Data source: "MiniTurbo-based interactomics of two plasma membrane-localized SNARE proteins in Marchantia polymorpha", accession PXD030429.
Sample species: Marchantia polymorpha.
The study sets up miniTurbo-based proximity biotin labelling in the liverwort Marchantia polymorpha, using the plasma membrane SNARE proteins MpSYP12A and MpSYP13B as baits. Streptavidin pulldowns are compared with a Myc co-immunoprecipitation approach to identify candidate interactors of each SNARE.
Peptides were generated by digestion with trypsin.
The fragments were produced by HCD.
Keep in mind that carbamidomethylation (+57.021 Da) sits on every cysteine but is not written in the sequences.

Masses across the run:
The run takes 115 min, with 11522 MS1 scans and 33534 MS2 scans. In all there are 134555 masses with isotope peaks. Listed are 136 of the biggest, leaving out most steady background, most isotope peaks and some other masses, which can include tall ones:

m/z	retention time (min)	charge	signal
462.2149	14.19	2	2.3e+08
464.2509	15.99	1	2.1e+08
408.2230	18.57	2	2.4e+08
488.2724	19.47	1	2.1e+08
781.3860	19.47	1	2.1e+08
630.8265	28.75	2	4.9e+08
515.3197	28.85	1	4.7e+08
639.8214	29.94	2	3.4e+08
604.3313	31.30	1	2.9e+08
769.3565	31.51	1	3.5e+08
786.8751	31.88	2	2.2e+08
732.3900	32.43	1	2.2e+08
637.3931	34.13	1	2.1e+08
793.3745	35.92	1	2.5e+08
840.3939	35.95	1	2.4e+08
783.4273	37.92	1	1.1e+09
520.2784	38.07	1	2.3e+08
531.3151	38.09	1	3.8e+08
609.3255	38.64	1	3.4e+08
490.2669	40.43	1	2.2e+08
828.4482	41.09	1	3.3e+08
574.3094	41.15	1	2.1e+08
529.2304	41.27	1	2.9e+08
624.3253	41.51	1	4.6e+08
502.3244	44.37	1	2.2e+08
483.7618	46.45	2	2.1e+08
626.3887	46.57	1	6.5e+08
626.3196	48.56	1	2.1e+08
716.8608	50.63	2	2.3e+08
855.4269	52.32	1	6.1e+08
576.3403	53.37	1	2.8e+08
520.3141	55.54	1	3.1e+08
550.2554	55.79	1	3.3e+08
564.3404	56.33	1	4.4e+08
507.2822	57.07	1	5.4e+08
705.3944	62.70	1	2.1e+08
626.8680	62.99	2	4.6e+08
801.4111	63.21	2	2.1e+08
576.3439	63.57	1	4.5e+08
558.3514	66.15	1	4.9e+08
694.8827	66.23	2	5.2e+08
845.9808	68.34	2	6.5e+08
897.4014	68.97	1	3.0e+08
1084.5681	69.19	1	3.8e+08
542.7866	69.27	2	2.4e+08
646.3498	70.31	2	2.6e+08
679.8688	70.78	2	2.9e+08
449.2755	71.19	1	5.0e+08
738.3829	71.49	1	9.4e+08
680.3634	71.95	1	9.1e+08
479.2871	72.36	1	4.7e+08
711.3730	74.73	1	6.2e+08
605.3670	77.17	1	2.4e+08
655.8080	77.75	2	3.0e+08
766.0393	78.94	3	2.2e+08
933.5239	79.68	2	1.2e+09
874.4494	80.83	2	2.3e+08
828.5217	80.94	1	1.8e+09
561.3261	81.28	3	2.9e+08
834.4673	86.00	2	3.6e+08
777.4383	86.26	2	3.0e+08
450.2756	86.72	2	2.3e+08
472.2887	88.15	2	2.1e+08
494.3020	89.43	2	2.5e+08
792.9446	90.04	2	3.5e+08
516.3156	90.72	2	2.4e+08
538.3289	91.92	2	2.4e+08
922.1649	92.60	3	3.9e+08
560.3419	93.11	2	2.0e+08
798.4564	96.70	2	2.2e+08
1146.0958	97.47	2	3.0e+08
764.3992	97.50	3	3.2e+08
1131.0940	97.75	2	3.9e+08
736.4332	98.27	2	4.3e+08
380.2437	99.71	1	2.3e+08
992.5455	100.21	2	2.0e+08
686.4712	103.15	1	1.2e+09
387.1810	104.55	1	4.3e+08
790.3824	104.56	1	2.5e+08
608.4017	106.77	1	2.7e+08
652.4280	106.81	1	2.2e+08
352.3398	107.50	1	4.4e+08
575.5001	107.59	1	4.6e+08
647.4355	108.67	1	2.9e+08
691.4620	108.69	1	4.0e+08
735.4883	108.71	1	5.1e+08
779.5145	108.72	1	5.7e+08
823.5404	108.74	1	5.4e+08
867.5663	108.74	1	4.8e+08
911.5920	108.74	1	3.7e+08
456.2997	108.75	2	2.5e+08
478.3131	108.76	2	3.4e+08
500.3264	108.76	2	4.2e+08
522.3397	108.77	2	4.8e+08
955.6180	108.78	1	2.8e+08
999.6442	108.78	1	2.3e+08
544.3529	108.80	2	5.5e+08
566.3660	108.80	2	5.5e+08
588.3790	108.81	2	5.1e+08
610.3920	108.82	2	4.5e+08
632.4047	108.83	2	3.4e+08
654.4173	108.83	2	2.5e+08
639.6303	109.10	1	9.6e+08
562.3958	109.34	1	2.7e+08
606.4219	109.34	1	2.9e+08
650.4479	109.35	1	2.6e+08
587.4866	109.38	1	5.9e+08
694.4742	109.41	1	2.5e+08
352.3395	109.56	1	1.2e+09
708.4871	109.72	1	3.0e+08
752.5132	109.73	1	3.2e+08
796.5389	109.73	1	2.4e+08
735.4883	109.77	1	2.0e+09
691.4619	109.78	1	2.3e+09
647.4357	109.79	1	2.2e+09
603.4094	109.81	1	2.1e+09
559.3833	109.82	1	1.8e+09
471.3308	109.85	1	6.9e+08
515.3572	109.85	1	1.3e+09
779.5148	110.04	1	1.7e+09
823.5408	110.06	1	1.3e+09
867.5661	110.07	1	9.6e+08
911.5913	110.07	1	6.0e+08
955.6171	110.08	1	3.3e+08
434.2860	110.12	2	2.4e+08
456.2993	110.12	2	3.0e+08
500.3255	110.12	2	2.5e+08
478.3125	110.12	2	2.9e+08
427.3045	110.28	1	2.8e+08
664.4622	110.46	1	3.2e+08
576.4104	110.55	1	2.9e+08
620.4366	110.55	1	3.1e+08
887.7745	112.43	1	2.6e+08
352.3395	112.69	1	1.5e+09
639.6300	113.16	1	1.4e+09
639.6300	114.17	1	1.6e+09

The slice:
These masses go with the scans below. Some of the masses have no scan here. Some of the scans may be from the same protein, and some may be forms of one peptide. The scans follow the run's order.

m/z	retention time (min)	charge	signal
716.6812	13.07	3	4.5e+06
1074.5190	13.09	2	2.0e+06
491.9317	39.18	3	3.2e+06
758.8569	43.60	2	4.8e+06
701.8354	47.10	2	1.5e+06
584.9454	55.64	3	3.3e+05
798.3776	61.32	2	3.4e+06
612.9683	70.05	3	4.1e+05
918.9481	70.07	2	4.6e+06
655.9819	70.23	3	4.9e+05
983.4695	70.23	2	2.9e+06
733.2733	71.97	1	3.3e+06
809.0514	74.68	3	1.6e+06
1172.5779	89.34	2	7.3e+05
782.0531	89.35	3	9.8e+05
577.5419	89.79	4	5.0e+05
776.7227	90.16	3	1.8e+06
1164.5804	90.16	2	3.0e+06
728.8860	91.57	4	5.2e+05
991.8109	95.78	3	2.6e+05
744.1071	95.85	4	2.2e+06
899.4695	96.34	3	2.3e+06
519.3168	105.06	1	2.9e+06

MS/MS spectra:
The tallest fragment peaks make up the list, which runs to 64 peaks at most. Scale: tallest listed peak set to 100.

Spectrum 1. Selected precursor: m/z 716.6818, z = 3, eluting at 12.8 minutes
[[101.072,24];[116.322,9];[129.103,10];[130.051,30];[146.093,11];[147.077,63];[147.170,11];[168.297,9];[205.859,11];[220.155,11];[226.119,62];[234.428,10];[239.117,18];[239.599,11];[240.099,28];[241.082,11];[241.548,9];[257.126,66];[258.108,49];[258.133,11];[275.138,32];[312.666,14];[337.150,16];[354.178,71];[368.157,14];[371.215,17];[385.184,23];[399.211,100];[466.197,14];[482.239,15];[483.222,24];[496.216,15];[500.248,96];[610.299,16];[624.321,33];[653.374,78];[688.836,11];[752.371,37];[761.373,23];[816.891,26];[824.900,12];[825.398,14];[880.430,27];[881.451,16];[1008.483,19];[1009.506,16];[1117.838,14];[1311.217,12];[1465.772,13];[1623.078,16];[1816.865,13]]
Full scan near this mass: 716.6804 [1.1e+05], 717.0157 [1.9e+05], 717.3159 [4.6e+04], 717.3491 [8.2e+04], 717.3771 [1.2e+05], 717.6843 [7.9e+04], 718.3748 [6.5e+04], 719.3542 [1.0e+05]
Assignments: 399.211 (b5), 500.248 (y4), 354.178 (PQQ internal), 257.126 (y2-H2O), 147.077 (y1), 226.119 (PQ internal), 258.108 (y2-NH3), 752.371 (b8), 624.321 (b7), 275.138 (y2), 130.051 (y1-NH3), 880.430 (b9), 101.072 (imm Q), 483.222 (y4-NH3), 385.184 (y3-H2O), 1008.483 (b10), 371.215 (a5), 610.299 (PQQQQ internal), 482.239 (y4-H2O), 825.398 (b15^2 13C), 312.666 (b7^2), 824.900 (b15^2)
Peptide call: RGGGAPQQQQQQQQQPQQQ [fairly confident, 90%]

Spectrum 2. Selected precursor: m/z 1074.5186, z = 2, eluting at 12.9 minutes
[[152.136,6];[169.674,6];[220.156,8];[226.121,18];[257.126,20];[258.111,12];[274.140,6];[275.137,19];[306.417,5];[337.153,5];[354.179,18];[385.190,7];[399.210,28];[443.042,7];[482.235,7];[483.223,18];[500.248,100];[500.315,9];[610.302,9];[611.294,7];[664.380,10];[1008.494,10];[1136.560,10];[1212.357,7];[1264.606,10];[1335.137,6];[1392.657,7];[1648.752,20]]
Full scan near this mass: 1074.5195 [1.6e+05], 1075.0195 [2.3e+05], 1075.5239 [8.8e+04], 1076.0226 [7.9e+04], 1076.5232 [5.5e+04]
Same neutral mass as scan 1, in a different charge state and at about the same time. Recurring here: scan 1's b5, b10, y2 and y4.
Assignments: 500.248 (y4), 399.210 (b5), 257.126 (y2-H2O), 275.137 (y2), 226.121 (PQ internal), 354.179 (PQQ internal), 483.223 (y4-NH3), 258.111 (y2-NH3), 1264.606 (b12), 1136.560 (b11), 1008.494 (b10), 482.235 (y4-H2O), 1392.657 (b13)
Peptide call: RGGGAPQQQQQQQQQPQQQ [fairly confident, 90%]

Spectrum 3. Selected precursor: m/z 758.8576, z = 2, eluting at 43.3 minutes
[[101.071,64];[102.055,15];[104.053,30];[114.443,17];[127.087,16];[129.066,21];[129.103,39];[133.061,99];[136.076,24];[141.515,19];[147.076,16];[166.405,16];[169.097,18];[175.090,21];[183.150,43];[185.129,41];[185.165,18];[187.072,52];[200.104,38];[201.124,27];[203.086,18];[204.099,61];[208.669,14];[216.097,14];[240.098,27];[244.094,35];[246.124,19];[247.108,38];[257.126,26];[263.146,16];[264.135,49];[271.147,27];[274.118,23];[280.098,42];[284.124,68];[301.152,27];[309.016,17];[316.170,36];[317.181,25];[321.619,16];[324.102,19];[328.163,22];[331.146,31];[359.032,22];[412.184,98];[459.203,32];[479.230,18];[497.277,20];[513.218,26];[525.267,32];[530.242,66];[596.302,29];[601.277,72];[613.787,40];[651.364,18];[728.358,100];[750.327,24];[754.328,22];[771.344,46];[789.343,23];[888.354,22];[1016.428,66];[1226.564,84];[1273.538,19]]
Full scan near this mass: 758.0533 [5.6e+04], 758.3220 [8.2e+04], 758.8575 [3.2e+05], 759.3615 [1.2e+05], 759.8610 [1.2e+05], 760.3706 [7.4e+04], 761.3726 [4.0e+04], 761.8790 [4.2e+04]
Assignments: 728.358 (y7), 133.061 (y1), 412.184 (PADQ internal), 601.277 (b6), 284.124 (PAD internal), 530.242 (b5), 101.071 (imm Q), 204.099 (y2), 187.072 (y2-NH3), 771.344 (b8-H2O), 459.203 (b4), 525.267 (PADQL internal), 331.146 (b3), 104.053 (imm M), 596.302 (PADQLA internal), 513.218 (b5-NH3), 317.181 (y3), 328.163 (AQQ internal), 175.090 (a2), 203.086 (b2)
Peptide call: MAQQAASTPADQLAN [confident, 99%]

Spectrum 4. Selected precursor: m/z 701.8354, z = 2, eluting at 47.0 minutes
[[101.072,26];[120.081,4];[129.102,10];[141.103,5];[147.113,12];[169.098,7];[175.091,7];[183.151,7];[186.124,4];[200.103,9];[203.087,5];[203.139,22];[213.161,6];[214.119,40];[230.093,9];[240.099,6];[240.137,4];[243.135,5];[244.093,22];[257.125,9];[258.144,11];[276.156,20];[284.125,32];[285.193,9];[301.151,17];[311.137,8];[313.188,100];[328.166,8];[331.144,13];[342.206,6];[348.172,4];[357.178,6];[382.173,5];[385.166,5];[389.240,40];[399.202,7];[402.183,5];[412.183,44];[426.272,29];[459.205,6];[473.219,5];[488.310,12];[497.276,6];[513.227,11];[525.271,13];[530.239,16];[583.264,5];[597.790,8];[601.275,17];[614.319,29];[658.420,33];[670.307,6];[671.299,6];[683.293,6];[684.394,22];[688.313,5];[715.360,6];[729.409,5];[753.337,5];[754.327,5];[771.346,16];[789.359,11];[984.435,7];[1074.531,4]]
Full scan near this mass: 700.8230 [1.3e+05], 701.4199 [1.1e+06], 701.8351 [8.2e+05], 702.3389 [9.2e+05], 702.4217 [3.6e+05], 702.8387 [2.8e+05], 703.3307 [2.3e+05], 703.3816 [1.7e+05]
Against scan 3, this peptide measures about 114.04 Da lighter. Recurring here: that scan's b2, b3, b4, b5 and b6. Shifted by that mass: that scan's y3 to 203.139 (y2 here), y7 to 614.319 (y6 here).
Assignments: 313.188 (y3-H2O), 614.319 (y6), 101.072 (imm Q), 203.139 (y2), 601.275 (b6), 530.239 (b5), 771.346 (b8-H2O), 331.144 (b3), 789.359 (b8), 175.091 (a2), 715.360 (y7), 459.205 (b4), 670.307 (b7-H2O), 688.313 (b7), 583.264 (b6-H2O), 203.087 (b2)
Peptide call: MAQQAASTPADQLA [confident, 99%]

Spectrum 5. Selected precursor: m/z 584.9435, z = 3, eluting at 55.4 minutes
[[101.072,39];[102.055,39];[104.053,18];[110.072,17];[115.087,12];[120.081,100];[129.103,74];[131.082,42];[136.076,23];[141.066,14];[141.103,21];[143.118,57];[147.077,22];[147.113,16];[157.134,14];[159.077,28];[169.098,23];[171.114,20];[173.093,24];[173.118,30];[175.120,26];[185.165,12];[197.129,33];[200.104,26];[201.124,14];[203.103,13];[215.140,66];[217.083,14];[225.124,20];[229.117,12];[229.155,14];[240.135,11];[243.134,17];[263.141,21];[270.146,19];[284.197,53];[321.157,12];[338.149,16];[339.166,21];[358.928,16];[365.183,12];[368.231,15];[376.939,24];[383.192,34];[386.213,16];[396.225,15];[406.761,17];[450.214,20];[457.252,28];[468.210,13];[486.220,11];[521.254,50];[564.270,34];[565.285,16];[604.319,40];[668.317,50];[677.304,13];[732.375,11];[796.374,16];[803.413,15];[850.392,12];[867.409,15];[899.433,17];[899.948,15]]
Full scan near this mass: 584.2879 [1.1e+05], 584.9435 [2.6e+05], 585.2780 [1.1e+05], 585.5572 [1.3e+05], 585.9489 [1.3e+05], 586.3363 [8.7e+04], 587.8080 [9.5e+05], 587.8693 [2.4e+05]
Assignments: 120.081 (imm F), 215.140 (a2), 668.317 (y5), 521.254 (y4), 604.319 (y5-CH4SO), 102.055 (a1), 101.072 (imm Q), 383.192 (b4-H2O), 457.252 (y4-CH4SO), 175.120 (y1), 450.214 (y3), 225.124 (b2-H2O), 270.146 (TPA internal), 104.053 (imm M), 243.134 (b2), 796.374 (y6), 386.213 (y3-CH4SO), 867.409 (y7), 803.413 (y7-CH4SO), 850.392 (y7-NH3), 732.375 (y6-CH4SO), 486.220 (PATSE internal)
Peptide call: ELGTPATSEAQFAQM(ox)R [fairly confident, 90%]

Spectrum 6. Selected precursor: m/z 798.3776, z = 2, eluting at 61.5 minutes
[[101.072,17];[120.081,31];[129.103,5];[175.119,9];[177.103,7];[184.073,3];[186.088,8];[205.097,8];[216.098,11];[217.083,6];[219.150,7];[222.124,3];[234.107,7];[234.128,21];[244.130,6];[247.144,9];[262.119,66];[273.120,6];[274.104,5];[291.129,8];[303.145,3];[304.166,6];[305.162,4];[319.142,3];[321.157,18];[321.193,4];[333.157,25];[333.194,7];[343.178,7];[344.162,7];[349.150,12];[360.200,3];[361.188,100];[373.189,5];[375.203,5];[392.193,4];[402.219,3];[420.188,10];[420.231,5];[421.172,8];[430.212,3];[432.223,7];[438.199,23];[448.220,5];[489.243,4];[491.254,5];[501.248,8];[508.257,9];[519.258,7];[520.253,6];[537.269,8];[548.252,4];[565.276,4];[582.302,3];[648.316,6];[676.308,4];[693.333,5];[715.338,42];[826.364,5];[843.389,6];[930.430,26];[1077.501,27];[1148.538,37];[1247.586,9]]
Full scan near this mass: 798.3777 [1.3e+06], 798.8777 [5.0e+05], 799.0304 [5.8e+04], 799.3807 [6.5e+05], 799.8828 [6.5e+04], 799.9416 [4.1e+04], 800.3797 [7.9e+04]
Assignments: 715.338 (y6), 1148.538 (y10), 120.081 (imm F), 1077.501 (y9), 930.430 (y8), 321.157 (a4), 101.072 (imm Q), 349.150 (b4), 175.119 (y1), 501.248 (b6-H2O), 519.258 (b6), 304.166 (GFV internal), 843.389 (y7), 648.316 (b7-H2O), 448.220 (b5), 826.364 (y7-NH3), 375.203 (GFVA internal), 489.243 (y4), 360.200 (y3), 430.212 (b5-H2O), 184.073 (b3-H2O)
Peptide call: GSGFVAFSQPEEANR [confident, 99%]

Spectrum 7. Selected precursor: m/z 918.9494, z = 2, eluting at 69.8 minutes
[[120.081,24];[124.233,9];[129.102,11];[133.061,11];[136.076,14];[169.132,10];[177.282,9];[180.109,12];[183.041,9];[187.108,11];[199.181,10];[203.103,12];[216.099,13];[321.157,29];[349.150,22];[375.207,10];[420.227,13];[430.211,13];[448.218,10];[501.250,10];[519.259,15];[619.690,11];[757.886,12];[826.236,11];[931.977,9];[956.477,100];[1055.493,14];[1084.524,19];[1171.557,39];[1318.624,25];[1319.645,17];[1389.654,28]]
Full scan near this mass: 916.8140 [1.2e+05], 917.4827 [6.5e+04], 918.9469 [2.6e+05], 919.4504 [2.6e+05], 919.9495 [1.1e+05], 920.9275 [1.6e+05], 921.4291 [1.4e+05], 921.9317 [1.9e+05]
Compared with scan 6, the neutral mass is about 241.14 Da heavier. Shared peaks include scan 6's b4, b5 and b6. Shifted by that mass: that scan's y6 to 956.477 (y9 here), y7 to 1084.524 (y10 here), y8 to 1171.557 (y11 here), y9 to 1318.624 (y12 here), y10 to 1389.654 (y13 here).
Assignments: 956.477 (y9), 1171.557 (y11), 1389.654 (y13), 1318.624 (y12), 120.081 (imm F), 349.150 (b4), 1084.524 (y10), 519.259 (b6), 430.211 (b5-H2O), 448.218 (b5), 501.250 (b6-H2O)
Peptide call: GSGFVAFSQPEEANRAVA [fairly confident, 90%]

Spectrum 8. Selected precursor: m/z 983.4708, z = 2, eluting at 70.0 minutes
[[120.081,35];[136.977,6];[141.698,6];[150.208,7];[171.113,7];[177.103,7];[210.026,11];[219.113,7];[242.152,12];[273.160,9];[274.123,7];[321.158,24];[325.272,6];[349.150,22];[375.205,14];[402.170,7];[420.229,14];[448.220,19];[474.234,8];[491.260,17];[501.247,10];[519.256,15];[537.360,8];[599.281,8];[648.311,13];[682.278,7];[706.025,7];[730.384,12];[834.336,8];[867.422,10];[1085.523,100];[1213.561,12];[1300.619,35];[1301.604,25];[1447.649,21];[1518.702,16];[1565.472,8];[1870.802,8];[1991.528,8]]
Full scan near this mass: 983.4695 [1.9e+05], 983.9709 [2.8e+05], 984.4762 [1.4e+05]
Compared with scan 7, the neutral mass is about 129.04 Da heavier. Recurring here: scan 7's b4, b5 and b6. Shifted by that mass: scan 7's y9 to 1085.523 (y10 here), y11 to 1300.619 (y12 here), y13 to 1518.702 (y14 here).
Assignments: 1085.523 (y10), 120.081 (imm F), 1300.619 (y12), 321.158 (a4), 349.150 (b4), 448.220 (b5), 491.260 (a6), 1518.702 (y14), 519.256 (b6), 375.205 (GFVA internal), 648.311 (b7-H2O), 242.152 (AVA internal), 730.384 (y7), 501.247 (b6-H2O), 219.113 (AF internal), 171.113 (VA internal)
Peptide call: GSGFVAFSQPEEANRAVAE [fairly confident, 90%]

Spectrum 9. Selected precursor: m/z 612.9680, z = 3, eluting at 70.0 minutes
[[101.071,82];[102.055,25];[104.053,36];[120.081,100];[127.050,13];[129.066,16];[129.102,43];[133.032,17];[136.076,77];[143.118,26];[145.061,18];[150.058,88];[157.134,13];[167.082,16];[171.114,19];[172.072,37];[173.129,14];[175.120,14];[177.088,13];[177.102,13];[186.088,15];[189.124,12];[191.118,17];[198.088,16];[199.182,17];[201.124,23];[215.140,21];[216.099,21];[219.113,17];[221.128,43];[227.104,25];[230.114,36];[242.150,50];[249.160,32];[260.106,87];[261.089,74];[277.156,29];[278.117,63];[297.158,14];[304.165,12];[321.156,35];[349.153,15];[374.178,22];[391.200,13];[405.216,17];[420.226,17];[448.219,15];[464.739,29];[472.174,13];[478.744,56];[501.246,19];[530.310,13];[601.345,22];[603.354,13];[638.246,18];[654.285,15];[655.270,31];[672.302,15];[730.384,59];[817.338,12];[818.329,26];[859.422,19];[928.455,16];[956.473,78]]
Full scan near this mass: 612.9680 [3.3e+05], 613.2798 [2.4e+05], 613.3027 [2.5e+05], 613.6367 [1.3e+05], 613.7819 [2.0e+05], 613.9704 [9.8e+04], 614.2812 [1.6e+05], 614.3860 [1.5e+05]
The same neutral mass as scan 7, in a different charge state and at about the same time. Shared peaks include that scan's b4, b5 and y9.
Assignments: 120.081 (imm F), 101.071 (imm Q), 956.473 (y9), 730.384 (y7), 478.744 (y9^2), 242.150 (y3-H2O), 321.156 (a4), 102.055 (imm E), 601.345 (y6), 501.246 (b6-H2O), 171.114 (y2-H2O), 859.422 (y8), 145.061 (b2), 420.226 (a5), 405.216 (VAFS internal), 448.219 (b5), 349.153 (b4), 127.050 (b2-H2O), 530.310 (y5), 391.200 (SGFV internal), 189.124 (y2), 304.165 (GFV internal)
Peptide call: GSGFVAFSQPEEANRAVA [confident, 99%]

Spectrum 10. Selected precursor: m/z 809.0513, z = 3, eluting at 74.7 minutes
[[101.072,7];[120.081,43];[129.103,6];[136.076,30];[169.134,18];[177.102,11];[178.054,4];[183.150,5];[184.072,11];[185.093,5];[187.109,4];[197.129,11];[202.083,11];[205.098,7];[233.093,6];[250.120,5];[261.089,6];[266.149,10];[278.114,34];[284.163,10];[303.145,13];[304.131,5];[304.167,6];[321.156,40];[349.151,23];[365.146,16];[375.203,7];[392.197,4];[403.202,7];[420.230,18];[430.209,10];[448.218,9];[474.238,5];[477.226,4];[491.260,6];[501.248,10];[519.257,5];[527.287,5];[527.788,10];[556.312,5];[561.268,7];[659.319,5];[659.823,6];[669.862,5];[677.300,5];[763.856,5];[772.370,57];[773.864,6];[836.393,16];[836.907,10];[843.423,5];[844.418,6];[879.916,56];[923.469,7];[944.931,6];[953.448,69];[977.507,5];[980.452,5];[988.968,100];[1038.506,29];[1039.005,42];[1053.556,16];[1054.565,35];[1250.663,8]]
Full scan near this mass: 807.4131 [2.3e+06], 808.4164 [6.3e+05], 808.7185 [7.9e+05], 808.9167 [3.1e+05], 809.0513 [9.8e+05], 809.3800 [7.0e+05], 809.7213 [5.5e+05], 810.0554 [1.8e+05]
Assignments: 988.968 (y18^2), 953.448 (y17^2), 772.370 (y14^2), 879.916 (y16^2), 120.081 (imm F), 1039.005 (y19^2 13C), 321.156 (a4), 1038.506 (y19^2), 349.151 (b4), 836.393 (y15^2), 202.083 (b3), 184.072 (b3-H2O), 177.102 (GF-CO internal), 430.209 (b5-H2O), 501.248 (b6-H2O), 448.218 (b5), 205.098 (GF internal), 101.072 (imm Q), 375.203 (GFVA internal), 659.823 (y12^2 13C), 261.089 (EM internal), 491.260 (a6), 944.931 (y17-NH3^2), 304.167 (GFV internal), 519.257 (b6), 677.300 (y6), 763.856 (y14-NH3^2), 659.319 (y12^2), 980.452 (y18-NH3^2), 477.226 (y4)
Peptide call: GSGFVAFSQPEEANRAVAEMNGR via the M+1 peak [fairly confident, 90%]

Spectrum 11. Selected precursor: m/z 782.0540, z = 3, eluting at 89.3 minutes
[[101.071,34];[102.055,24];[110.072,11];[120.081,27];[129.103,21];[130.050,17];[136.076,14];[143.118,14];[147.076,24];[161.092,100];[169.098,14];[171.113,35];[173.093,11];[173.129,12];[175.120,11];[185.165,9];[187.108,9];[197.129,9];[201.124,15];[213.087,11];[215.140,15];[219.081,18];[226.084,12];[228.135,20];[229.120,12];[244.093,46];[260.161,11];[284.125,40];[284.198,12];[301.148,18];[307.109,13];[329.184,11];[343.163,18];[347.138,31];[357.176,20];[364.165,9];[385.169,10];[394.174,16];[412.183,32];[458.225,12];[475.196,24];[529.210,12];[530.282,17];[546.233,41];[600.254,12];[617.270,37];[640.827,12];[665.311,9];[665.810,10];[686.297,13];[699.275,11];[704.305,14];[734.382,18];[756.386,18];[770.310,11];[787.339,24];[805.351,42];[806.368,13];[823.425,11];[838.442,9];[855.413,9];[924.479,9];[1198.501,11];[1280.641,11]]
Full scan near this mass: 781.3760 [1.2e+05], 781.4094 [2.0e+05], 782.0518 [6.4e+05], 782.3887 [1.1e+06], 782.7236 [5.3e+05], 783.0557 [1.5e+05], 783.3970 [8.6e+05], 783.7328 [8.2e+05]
Assignments: 161.092 (y2), 805.351 (b8), 546.233 (b5), 284.125 (PAD internal), 617.270 (b6), 101.071 (imm Q), 412.183 (PADQ internal), 347.138 (b3), 787.339 (b8-H2O), 102.055 (imm E), 475.196 (b4), 357.176 (DQL internal), 219.081 (b2), 343.163 (NEV internal), 704.305 (b7), 686.297 (b7-H2O), 529.210 (b5-NH3), 458.225 (TLNE internal), 329.184 (NLT internal), 260.161 (y3), 385.169 (TPAD internal)
Peptide call: M(ox)AQQAASTPADQLANLTLNEVAA [fairly confident, 90%]

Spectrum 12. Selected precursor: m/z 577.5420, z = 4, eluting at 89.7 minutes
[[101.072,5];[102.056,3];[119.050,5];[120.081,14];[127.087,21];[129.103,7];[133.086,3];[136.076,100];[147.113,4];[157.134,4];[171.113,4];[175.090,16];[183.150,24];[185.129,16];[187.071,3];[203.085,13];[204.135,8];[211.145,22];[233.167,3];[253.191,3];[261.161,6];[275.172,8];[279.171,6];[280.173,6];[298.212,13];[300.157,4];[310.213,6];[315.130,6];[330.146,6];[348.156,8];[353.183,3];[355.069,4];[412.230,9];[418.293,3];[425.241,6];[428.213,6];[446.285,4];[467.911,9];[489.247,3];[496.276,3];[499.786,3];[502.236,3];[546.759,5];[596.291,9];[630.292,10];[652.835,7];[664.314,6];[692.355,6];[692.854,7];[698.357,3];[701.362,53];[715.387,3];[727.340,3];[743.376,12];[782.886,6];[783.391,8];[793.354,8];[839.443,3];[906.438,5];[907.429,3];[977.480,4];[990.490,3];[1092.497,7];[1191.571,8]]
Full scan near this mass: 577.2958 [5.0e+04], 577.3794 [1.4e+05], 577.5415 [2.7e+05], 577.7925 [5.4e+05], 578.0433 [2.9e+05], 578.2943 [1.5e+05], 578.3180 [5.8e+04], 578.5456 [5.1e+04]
Assignments: 136.076 (imm Y), 701.362 (y13^2), 183.150 (PL-CO internal), 211.145 (PL internal), 175.090 (a2), 185.129 (AL internal), 203.085 (b2), 743.376 (b7), 630.292 (b6), 412.230 (y4), 467.911 (y13^3), 596.291 (y11^2), 204.135 (y2), 783.391 (y14^2 13C), 793.354 (y7), 275.172 (y3), 1191.571 (y11), 652.835 (y12^2), 129.103 (y1-H2O), 692.854 (y13-NH3^2), 1092.497 (y10), 664.314 (y6), 425.241 (PLVD internal), 315.130 (GEQ internal), 428.213 (LGEQ internal), 692.355 (y13-H2O^2), 782.886 (y14^2), 310.213 (PLV internal), 546.759 (y10^2), 906.438 (b8), 101.072 (imm Q), 147.113 (y1), 977.480 (y9), 157.134 (AL-CO internal), 300.157 (LGE internal), 171.113 (LG internal), 187.071 (GE internal), 489.247 (y9^2), 102.056 (imm E), 502.236 (b5), 496.276 (PLVDA internal), 839.443 (y15^2)
Peptide call: AMLGEQLYPLVDALEHDHAGK [confident, 99%]

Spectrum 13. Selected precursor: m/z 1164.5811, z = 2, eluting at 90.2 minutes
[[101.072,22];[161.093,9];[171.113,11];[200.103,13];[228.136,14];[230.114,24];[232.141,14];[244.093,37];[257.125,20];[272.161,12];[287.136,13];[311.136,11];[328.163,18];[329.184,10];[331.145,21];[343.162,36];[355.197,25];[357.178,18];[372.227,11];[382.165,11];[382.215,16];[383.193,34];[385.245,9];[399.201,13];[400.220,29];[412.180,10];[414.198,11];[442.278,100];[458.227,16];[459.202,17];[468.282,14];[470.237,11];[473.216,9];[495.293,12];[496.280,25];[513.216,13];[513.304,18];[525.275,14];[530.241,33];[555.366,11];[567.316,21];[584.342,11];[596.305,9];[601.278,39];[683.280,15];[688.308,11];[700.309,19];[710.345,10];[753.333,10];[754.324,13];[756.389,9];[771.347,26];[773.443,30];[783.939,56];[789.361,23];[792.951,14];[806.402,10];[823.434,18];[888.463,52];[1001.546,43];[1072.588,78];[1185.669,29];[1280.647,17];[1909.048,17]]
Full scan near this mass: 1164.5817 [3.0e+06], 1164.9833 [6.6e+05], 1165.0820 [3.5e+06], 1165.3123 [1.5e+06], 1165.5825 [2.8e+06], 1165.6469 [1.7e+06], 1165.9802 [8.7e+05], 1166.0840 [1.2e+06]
Against scan 11, this peptide measures about 15.99 Da lighter. The peaks in common include that scan's y2. Shifted by that mass: scan 11's b3 to 331.145, b4 to 459.202, b5 to 530.241, b6 to 601.278, b7 to 688.308.
Assignments: 601.278 (b6), 530.241 (b5), 771.347 (b8-H2O), 789.361 (b8), 101.072 (imm Q), 331.145 (b3), 459.202 (b4), 513.216 (b5-NH3), 688.308 (b7), 161.093 (y2)
Peptide call: MAQQAASTPADQLANLTLNEVAA [fairly confident, 90%]

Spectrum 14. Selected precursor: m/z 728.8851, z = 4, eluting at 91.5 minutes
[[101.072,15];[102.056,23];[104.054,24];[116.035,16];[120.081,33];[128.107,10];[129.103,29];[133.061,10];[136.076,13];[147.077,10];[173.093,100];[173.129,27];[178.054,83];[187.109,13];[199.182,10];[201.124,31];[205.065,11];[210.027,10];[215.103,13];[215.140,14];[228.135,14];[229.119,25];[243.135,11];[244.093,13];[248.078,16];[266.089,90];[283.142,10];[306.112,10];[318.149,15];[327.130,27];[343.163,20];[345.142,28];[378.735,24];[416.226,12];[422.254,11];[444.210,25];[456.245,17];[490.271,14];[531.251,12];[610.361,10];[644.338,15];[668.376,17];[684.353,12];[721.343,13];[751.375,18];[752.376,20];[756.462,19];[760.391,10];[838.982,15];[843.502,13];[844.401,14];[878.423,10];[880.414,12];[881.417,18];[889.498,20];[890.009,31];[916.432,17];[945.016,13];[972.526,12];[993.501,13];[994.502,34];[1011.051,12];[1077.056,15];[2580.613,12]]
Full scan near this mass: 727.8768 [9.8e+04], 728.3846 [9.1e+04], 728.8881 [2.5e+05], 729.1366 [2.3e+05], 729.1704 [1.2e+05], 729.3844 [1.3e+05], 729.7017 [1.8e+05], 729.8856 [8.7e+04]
Assignments: 201.124 (b2), 129.103 (y1-H2O), 173.129 (a2), 378.735 (y7^2), 104.054 (imm M), 102.056 (imm E), 889.498 (y16^2), 756.462 (y7), 668.376 (y12^2), 838.982 (y15^2), 101.072 (imm Q), 945.016 (y17-NH3^2), 843.502 (y8), 1011.051 (y18^2), 972.526 (y9), 422.254 (y8^2), 760.391 (b7)
Peptide call: VTGM(ox)LLEMDQTEVLHLIESPEALKAK via the M+1 peak [fairly confident, 85%]; or something else [doubtful, 15%]

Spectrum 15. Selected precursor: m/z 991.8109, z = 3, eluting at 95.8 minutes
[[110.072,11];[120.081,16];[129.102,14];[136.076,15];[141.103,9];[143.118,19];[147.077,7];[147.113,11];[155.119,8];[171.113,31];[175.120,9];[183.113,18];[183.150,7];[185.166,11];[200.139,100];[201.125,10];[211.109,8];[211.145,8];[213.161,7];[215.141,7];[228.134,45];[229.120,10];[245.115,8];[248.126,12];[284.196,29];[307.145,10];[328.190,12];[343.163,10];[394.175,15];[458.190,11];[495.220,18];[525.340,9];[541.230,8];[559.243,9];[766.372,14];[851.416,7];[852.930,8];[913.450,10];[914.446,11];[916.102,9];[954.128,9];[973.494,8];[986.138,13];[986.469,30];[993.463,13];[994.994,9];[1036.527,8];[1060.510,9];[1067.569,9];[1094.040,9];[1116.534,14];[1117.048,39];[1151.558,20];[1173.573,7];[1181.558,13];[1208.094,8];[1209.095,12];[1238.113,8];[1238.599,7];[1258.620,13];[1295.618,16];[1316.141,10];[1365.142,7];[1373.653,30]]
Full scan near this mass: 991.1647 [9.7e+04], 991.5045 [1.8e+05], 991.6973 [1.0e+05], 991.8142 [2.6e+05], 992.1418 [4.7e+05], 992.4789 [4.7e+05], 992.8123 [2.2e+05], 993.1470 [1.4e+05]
Assignments: 200.139 (a2), 228.134 (b2), 1373.653 (y23^2), 986.469 (precursor-NH3^3 13C), 1151.558 (y19^2), 495.220 (y4), 120.081 (imm F), 394.175 (y3), 766.372 (y7), 129.102 (y1-H2O), 986.138 (precursor-NH3^3), 1258.620 (y21^2), 458.190 (b4), 147.113 (y1), 914.446 (y8 13C), 913.450 (y8), 307.145 (y2), 1316.141 (y22^2), 343.163 (b3), 229.120 (LD internal), 201.125 (LD-CO internal), 916.102 (y23^3), 559.243 (b5), 1094.040 (y18^2), 211.109 (b2-NH3), 541.230 (b5-H2O), 1208.094 (y20^2), 1036.527 (y17^2), 215.141 (TI internal), 851.416 (y14^2), 1365.142 (y23-NH3^2)
Peptide call: NLDDTIDDEKLRELFNEFGTITSCK [confident, 99%]

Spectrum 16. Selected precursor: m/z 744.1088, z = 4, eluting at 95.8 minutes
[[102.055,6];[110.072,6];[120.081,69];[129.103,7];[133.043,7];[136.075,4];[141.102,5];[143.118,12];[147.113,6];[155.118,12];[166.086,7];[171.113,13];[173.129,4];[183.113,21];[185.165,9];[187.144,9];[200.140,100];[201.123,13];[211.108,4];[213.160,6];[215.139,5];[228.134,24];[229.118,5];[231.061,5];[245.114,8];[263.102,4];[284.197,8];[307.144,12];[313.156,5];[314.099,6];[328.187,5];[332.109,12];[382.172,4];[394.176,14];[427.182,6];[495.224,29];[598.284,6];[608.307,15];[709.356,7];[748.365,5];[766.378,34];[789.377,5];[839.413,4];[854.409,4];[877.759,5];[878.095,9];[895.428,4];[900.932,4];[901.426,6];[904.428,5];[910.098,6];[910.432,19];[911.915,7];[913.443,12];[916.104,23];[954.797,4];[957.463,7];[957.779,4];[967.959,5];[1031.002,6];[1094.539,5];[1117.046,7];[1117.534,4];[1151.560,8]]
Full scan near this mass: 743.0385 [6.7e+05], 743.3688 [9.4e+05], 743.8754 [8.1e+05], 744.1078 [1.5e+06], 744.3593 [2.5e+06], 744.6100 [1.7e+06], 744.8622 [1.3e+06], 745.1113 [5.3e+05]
The same neutral mass as scan 15, in a different charge state and at about the same time. The peaks in common include that scan's y1, y2, y3, y4, y7, y8, y19^2 and y23^3.
Assignments: 200.140 (a2), 120.081 (imm F), 766.378 (y7), 495.224 (y4), 228.134 (b2), 916.104 (y23^3), 608.307 (y5), 394.176 (y3), 201.123 (LD-CO internal), 332.109 (DDT internal), 913.443 (y8), 307.144 (y2), 187.144 (TI-CO internal), 878.095 (y22^3 13C), 1151.560 (y19^2), 709.356 (y6), 129.103 (y1-H2O), 133.043 (imm C(cam)), 957.463 (b16-H2O^2), 1031.002 (b17^2), 314.099 (DDT-H2O internal), 102.055 (imm E), 147.113 (y1), 231.061 (DD internal), 215.139 (TI internal), 229.118 (LD internal), 877.759 (y22^3), 789.377 (b20^3), 748.365 (y7-H2O), 839.413 (y21^3), 211.108 (b2-NH3), 900.932 (b15-NH3^2), 895.428 (y8-H2O)
Peptide call: NLDDTIDDEKLRELFNEFGTITSCK [confident, 99%]

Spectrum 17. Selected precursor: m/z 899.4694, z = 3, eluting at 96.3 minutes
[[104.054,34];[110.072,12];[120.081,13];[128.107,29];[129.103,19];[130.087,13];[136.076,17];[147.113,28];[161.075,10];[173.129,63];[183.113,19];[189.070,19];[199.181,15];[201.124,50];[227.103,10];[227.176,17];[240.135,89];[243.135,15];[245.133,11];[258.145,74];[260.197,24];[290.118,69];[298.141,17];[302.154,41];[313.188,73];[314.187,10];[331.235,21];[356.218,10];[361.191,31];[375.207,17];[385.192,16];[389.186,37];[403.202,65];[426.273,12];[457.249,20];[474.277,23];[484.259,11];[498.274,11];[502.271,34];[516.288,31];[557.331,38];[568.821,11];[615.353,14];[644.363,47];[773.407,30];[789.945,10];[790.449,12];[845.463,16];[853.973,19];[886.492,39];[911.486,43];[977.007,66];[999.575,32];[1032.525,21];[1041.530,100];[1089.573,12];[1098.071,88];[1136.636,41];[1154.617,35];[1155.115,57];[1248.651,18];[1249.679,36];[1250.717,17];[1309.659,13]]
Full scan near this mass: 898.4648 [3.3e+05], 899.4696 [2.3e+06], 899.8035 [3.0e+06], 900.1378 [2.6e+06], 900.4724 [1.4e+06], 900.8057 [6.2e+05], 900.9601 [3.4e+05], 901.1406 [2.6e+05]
Assignments: 1041.530 (y18^2), 240.135 (b3-H2O), 1098.071 (y19^2), 258.145 (b3), 290.118 (TGM internal), 977.007 (y17^2), 403.202 (TGML internal), 173.129 (a2), 1155.115 (y20^2 13C), 201.124 (b2), 644.363 (y6), 911.486 (y16^2), 302.154 (GML internal), 1136.636 (y10), 886.492 (y8), 557.331 (y5), 389.186 (b4), 1154.617 (y20^2), 104.054 (imm M), 502.271 (b5), 999.575 (y9), 361.191 (a4), 773.407 (y7), 147.113 (y1), 260.197 (y2), 474.277 (a5), 331.235 (y3), 1032.525 (y18-H2O^2), 183.113 (b2-H2O), 129.103 (y1-H2O), 189.070 (GM internal), 853.973 (y15^2), 1248.651 (y22^2), 227.176 (LL internal), 298.141 (PEA internal), 845.463 (y15-NH3^2), 199.181 (LL-CO internal), 243.135 (LE internal), 615.353 (b6), 130.087 (y1-NH3), 110.072 (imm H), 790.449 (y14^2 13C), 484.259 (b5-H2O), 568.821 (y10^2), 245.133 (ML internal), 789.945 (y14^2), 227.103 (PE internal), 356.218 (LLE internal), 161.075 (GM-CO internal)
Peptide call: VTGMLLEMDQTEVLHLIESPEALK [confident, 99%]

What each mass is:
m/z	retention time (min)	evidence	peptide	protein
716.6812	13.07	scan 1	RGGGAPQQQQQQQQQPQQQ	Polyadenylate-binding protein (A0AAF6C198)
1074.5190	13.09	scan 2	RGGGAPQQQQQQQQQPQQQ	Polyadenylate-binding protein (A0AAF6C198)
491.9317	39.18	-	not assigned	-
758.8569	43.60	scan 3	MAQQAASTPADQLAN	Polyadenylate-binding protein (A0AAF6C198)
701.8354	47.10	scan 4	MAQQAASTPADQLA	Polyadenylate-binding protein (A0AAF6C198)
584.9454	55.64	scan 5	ELGTPATSEAQFAQM(ox)R	Polyadenylate-binding protein (A0AAF6C198)
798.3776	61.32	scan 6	GSGFVAFSQPEEANR	Polyadenylate-binding protein (A0AAF6C198)
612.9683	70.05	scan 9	GSGFVAFSQPEEANRAVA	Polyadenylate-binding protein (A0AAF6C198)
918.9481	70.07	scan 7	GSGFVAFSQPEEANRAVA	Polyadenylate-binding protein (A0AAF6C198)
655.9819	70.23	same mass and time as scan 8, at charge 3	GSGFVAFSQPEEANRAVAE	Polyadenylate-binding protein (A0AAF6C198)
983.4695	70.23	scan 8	GSGFVAFSQPEEANRAVAE	Polyadenylate-binding protein (A0AAF6C198)
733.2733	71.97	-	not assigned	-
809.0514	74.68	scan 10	GSGFVAFSQPEEANRAVAEMNGR via the M+1 peak	Polyadenylate-binding protein (A0AAF6C198)
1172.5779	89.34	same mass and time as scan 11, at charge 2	M(ox)AQQAASTPADQLANLTLNEVAA	Polyadenylate-binding protein (A0AAF6C198)
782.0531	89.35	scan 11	M(ox)AQQAASTPADQLANLTLNEVAA	Polyadenylate-binding protein (A0AAF6C198)
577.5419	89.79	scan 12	AMLGEQLYPLVDALEHDHAGK	Polyadenylate-binding protein (A0AAF6C198)
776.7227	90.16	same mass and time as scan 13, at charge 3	MAQQAASTPADQLANLTLNEVAA	Polyadenylate-binding protein (A0AAF6C198)
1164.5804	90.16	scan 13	MAQQAASTPADQLANLTLNEVAA	Polyadenylate-binding protein (A0AAF6C198)
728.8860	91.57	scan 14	VTGM(ox)LLEMDQTEVLHLIESPEALKAK via the M+1 peak	Polyadenylate-binding protein (A0AAF6C198)
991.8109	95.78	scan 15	NLDDTIDDEKLRELFNEFGTITSCK	Polyadenylate-binding protein (A0AAF6C198)
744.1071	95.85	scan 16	NLDDTIDDEKLRELFNEFGTITSCK	Polyadenylate-binding protein (A0AAF6C198)
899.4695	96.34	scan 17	VTGMLLEMDQTEVLHLIESPEALK	Polyadenylate-binding protein (A0AAF6C198)
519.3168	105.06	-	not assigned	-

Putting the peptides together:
- Scans 1, 2, 3, 4, 5, 6, 7, 8, 9, 10, 11, 12, 13, 14, 15, 16 and 17: 13 peptides of Polyadenylate-binding protein (Mp_7g18970, A0AAF6C198). These scans cover residues 315-339, 350-372, 404-419, 502-520, 593-639 and 649-671 of its 671 residues.